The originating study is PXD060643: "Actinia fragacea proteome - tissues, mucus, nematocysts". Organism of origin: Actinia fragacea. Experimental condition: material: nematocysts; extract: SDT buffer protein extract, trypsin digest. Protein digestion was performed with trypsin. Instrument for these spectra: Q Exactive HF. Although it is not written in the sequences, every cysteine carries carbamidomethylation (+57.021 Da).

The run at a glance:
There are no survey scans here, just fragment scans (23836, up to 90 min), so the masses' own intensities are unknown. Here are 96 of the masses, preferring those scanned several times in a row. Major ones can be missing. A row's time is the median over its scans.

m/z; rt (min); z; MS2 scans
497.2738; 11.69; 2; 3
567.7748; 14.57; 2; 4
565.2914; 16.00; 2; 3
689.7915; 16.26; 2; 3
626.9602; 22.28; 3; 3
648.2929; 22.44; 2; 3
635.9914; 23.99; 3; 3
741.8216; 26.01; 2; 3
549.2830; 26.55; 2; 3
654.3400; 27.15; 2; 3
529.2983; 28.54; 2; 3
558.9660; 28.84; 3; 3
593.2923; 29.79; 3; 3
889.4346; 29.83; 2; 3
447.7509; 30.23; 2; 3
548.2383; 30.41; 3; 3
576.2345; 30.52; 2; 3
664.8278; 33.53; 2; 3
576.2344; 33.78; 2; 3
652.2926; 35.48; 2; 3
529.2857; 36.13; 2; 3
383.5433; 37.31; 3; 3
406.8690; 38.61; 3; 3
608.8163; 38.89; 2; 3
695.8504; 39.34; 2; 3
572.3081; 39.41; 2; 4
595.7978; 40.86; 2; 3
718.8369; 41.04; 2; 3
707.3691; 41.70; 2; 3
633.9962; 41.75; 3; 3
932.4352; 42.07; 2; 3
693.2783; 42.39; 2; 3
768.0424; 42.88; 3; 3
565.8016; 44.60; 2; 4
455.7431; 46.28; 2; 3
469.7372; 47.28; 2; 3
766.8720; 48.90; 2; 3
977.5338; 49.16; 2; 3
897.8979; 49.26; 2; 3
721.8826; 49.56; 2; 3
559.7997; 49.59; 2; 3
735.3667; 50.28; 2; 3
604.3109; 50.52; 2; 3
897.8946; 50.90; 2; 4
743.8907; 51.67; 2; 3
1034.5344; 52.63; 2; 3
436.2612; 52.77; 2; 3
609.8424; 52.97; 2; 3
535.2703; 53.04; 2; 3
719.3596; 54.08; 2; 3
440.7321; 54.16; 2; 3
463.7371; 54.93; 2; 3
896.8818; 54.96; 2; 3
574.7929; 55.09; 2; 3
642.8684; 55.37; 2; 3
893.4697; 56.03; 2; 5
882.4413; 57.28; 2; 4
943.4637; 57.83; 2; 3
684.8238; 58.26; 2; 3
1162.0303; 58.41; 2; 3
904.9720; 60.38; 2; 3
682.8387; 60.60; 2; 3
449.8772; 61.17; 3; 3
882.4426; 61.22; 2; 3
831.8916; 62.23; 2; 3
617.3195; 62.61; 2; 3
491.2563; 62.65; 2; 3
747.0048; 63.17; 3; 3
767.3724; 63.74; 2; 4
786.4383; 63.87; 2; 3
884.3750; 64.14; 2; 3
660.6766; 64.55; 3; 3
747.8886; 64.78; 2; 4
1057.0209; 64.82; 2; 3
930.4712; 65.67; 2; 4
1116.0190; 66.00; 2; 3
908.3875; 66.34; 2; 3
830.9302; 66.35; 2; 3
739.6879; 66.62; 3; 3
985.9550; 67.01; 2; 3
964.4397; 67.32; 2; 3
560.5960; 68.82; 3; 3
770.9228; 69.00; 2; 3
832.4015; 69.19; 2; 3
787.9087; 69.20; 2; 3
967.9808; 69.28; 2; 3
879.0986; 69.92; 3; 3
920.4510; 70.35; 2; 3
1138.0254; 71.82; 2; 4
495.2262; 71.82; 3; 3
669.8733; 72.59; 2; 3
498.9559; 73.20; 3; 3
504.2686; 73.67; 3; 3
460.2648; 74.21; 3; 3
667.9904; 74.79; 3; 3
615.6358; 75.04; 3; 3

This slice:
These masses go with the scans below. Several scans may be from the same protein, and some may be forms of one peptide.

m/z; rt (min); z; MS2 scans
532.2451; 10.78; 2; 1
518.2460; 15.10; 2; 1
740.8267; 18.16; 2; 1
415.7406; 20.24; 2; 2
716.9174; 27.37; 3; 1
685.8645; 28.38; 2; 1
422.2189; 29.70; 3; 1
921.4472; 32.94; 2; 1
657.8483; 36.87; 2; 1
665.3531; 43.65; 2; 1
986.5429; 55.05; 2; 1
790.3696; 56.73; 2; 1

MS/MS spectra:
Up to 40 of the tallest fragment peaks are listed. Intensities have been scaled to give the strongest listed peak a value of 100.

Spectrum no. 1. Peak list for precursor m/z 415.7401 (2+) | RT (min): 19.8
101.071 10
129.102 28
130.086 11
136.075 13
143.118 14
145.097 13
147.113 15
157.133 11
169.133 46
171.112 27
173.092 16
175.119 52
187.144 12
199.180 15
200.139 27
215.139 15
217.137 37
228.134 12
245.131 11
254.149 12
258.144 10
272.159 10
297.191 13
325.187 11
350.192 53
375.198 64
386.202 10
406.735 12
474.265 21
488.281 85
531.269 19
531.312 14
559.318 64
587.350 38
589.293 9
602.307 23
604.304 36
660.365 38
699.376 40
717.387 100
Fragment ions: {"y1 +R": 175.119, "y3 +AE": 375.198, "y4 +I": 488.281, "y5 +A": 559.318, "y6 +T": 660.365, "y7 +G": 717.387, "b2 +LG": 171.112, "b3 +T": 272.159, "y7-H2O": 699.376, "y7-H2O^2": 350.192, "b3-H2O": 254.149, "b4-H2O": 325.187, "a2": 143.118, "prec-H2O^2": 406.735, "int. TA-CO": 145.097, "int. TA": 173.092}
ID: LGTAIAER - 0.99

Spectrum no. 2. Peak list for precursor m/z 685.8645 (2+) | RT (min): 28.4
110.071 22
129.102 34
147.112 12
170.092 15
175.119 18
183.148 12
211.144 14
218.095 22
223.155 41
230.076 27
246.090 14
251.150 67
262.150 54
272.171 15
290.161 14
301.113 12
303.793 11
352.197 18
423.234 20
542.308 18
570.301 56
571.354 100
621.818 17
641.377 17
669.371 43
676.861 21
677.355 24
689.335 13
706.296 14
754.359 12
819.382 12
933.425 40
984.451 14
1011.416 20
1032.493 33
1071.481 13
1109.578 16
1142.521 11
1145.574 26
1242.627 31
Fragment ions: {"y1 +R": 175.119, "y2 +S": 262.150, "y6": 706.296, "y7 +L": 819.382, "y8 +N": 933.425, "y9 +V": 1032.493, "y10 +L": 1145.574, "y11 +P": 1242.627, "y11^2": 621.818, "b10": 1109.578, "prec-H2O^2": 676.861, "prec-NH3^2": 677.355}
ID: KPLVNLEAEDSR - 0.99

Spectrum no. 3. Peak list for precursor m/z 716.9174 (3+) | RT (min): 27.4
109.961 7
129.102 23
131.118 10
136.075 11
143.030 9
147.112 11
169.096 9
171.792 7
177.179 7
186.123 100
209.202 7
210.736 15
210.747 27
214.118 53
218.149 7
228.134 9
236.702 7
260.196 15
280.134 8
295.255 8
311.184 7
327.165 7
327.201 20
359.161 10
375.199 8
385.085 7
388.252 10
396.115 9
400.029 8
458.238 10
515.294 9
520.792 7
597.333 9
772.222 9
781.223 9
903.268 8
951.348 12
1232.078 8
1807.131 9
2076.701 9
Fragment ions: no ion series assigned
ID: no peptide assigned

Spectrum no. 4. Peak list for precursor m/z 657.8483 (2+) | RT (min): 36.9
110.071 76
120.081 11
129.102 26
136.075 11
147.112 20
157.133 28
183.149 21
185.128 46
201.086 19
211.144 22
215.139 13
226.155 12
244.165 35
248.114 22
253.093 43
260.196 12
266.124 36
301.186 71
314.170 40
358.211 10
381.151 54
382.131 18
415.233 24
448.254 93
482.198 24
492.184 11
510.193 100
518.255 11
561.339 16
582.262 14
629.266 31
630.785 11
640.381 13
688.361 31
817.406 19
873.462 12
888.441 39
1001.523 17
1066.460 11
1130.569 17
Fragment ions: {"y1 +K": 147.112, "y4 +NEQ": 518.255, "y6 +GL": 688.361, "y7 +E": 817.406, "y8 +A": 888.441, "y9 +L": 1001.523, "y10 +E": 1130.569, "b2 +IA": 185.128, "b3 +E": 314.170, "y1-H2O": 129.102, "a2": 157.133}
ID: IAELAEGLNEQK - 0.99

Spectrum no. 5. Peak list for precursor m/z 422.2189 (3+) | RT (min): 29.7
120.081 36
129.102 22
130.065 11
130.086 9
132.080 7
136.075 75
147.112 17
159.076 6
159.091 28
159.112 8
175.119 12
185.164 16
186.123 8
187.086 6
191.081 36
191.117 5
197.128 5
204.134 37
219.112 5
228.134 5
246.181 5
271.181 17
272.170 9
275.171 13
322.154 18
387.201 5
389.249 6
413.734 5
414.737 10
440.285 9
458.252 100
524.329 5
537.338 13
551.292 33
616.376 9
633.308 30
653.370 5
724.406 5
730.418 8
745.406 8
Fragment ions: {"y1 +R": 175.119, "y2 +P": 272.170, "y4^2 +IR": 271.181, "y7^2 +SAE": 414.737, "y8^2 +S": 458.252, "y9^2 +W": 551.292, "y4-NH3": 524.329, "y5-NH3": 653.370, "y6-NH3": 724.406, "a2": 322.154, "int. SA": 159.076, "imm(Y)": 136.075, "imm(W)": 159.091}
ID: YWSSAEIRPR - 0.99

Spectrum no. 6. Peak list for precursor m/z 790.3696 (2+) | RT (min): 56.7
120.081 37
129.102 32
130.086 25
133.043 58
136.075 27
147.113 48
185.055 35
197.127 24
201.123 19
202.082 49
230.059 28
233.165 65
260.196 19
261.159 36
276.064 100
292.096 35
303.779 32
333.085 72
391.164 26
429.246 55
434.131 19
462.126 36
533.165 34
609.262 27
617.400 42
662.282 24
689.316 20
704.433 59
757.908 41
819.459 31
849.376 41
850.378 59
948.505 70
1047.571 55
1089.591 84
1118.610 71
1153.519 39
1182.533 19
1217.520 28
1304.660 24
Fragment ions: {"y1 +K": 147.113, "y2 +I": 260.196, "y5 +PFL": 617.400, "y6 +S": 704.433, "y7 +N(deam)": 819.459, "y8 +E": 948.505, "y9 +V": 1047.571, "y10 +A": 1118.610, "y12 +GE": 1304.660, "b2 +CD": 276.064, "b3 +G": 333.085, "b4 +E": 462.126, "b5 +A": 533.165, "y1-H2O": 129.102, "y1-NH3": 130.086, "a1": 133.043, "a4": 434.131, "int. FL-CO": 233.165, "int. FL": 261.159, "imm(F)": 120.081}
ID: CDGEAVEN(deam)SPFLIK - 0.99

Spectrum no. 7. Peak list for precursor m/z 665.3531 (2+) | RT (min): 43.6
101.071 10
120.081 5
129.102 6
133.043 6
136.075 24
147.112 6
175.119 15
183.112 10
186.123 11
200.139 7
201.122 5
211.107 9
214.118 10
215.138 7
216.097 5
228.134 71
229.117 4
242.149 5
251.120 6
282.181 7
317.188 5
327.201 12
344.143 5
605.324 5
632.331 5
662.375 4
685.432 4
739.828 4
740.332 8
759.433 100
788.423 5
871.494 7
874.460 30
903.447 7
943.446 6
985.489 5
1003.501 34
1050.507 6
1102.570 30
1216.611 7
Fragment ions: {"y1 +R": 175.119, "y6": 662.375, "y7 +P": 759.433, "y8 +D": 874.460, "y9 +E": 1003.501, "y10 +V": 1102.570, "y11 +N": 1216.611, "b2 +IN": 228.134, "b3 +V": 327.201, "y9-H2O": 985.489, "b2-NH3": 211.107, "a2": 200.139, "int. NV-CO": 186.123, "int. VE-CO": 201.122, "int. NV": 214.118, "int. TL": 215.138, "int. VE": 229.117, "int. VED": 344.143}
ID: INVEDPSSTLVR - 0.99

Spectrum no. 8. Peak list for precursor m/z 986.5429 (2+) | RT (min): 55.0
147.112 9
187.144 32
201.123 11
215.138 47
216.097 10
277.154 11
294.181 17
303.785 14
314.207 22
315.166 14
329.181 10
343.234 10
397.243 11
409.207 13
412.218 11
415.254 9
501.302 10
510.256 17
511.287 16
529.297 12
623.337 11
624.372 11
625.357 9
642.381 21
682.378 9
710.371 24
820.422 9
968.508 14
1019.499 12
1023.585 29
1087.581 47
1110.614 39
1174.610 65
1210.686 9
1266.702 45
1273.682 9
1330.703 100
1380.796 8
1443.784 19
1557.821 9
Fragment ions: no ion series assigned
ID: none found

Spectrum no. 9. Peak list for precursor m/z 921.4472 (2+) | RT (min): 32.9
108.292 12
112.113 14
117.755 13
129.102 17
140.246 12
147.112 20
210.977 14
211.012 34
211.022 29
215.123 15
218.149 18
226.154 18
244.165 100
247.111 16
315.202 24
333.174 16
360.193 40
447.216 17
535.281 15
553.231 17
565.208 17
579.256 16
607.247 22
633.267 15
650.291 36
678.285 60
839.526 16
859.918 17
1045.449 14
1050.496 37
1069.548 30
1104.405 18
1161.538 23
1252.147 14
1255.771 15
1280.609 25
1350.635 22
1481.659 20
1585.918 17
Fragment ions: {"y1 +K": 147.112, "y2 +A": 218.149, "y3 +D": 333.174, "y4 +N": 447.216, "y14": 1350.635, "b2 +M(ox)V": 247.111, "b3 +L": 360.193, "b10": 1050.496, "y1-H2O": 129.102, "y12-NH3": 1161.538}
ID: M(ox)VLMATQGTTGTSVNDAK selected as M+1 - 0.90

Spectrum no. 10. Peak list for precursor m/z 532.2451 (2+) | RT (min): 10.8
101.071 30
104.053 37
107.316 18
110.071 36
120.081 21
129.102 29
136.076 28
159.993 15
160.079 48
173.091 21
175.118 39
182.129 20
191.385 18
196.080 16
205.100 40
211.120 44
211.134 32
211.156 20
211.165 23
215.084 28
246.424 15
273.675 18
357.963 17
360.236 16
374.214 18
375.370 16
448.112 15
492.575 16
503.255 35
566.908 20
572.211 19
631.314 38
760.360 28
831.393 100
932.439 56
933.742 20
Fragment ions: {"y1 +R": 175.118, "y3 +AQ": 374.214, "y4 +E": 503.255, "y5 +Q": 631.314, "y6 +E": 760.360, "y7 +A": 831.393, "y8 +T": 932.439, "b2-H2O": 215.084, "a2": 205.100, "int. TA": 173.091, "imm(Q)": 101.071, "imm(M)": 104.053}
ID: MTAEQEAQR - 0.99

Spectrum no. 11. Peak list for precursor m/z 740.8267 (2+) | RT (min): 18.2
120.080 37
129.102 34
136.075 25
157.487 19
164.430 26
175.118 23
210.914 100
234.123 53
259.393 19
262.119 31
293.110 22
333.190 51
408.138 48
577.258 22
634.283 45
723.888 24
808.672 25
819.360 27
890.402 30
Fragment ions: {"y5": 577.258, "y6 +G": 634.283, "y8 +GQ": 819.360, "y9 +A": 890.402, "b2 +NF": 262.119, "y1-H2O": 129.102, "a2": 234.123, "imm(F)": 120.080}
ID: NFNTNAGQGPDM(ox)AK - 0.90

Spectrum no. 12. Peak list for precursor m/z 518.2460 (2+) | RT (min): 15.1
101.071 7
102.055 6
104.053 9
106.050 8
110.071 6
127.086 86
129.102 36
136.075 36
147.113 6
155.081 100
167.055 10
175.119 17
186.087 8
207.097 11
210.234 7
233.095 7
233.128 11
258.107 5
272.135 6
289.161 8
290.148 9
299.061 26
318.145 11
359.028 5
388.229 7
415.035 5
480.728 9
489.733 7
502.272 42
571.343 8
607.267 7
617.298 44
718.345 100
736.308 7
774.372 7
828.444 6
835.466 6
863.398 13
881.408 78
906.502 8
Fragment ions: {"y1 +R": 175.119, "y2 +N": 289.161, "y3 +V": 388.229, "y4 +N": 502.272, "y5 +D": 617.298, "y6 +T": 718.345, "y7 +Y": 881.408, "y8^2 +P": 489.733, "b2 +GP": 155.081, "b3 +Y": 318.145, "y2-NH3": 272.135, "y7-H2O": 863.398, "y8-H2O^2": 480.728, "a2": 127.086, "a3": 290.148, "imm(Y)": 136.075}
ID: GPYTDNVNR - 0.99

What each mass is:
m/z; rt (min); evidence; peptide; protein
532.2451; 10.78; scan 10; MTAEQEAQR; Filamin-A-like (A0A6P8IN39)
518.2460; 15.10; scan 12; GPYTDNVNR; Catenin alpha-2-like (A0A6P8IB19)
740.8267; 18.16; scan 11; NFNTNAGQGPDM(ox)AK; Catenin alpha-2-like (A0A6P8IB19)
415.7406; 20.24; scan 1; LGTAIAER; Catenin alpha-2-like (A0A6P8IB19)
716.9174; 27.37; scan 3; unknown; -
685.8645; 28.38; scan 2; KPLVNLEAEDSR; Catenin alpha-2-like (A0A6P8IB19)
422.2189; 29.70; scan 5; YWSSAEIRPR; Catenin alpha-2-like (A0A6P8IB19)
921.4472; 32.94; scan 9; M(ox)VLMATQGTTGTSVNDAK selected as M+1; Catenin alpha-2-like (A0A6P8IB19)
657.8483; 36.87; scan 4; IAELAEGLNEQK; Catenin alpha-2-like (A0A6P8IB19)
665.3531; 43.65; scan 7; INVEDPSSTLVR; Filamin-A-like (A0A6P8IN39)
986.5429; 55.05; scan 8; unknown; -
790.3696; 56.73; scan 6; CDGEAVEN(deam)SPFLIK; Filamin-A-like (A0A6P8IN39)

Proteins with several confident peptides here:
- Scans 1, 2, 4, 5, 9, 11 and 12: 7 peptides of Catenin alpha-2-like (LOC116299831, A0A6P8IB19, Actinia tenebrosa). These scans cover residues 573-581, 730-743, 806-815, 912-929, 1048-1059, 1123-1130 and 1227-1238 of its 1272 residues.
- Scans 6, 7 and 10: 3 peptides of Filamin-A-like (LOC116303125, A0A6P8IN39, Actinia tenebrosa). These scans cover residues 1017-1028, 1100-1113 and 1311-1319 of its 1630 residues.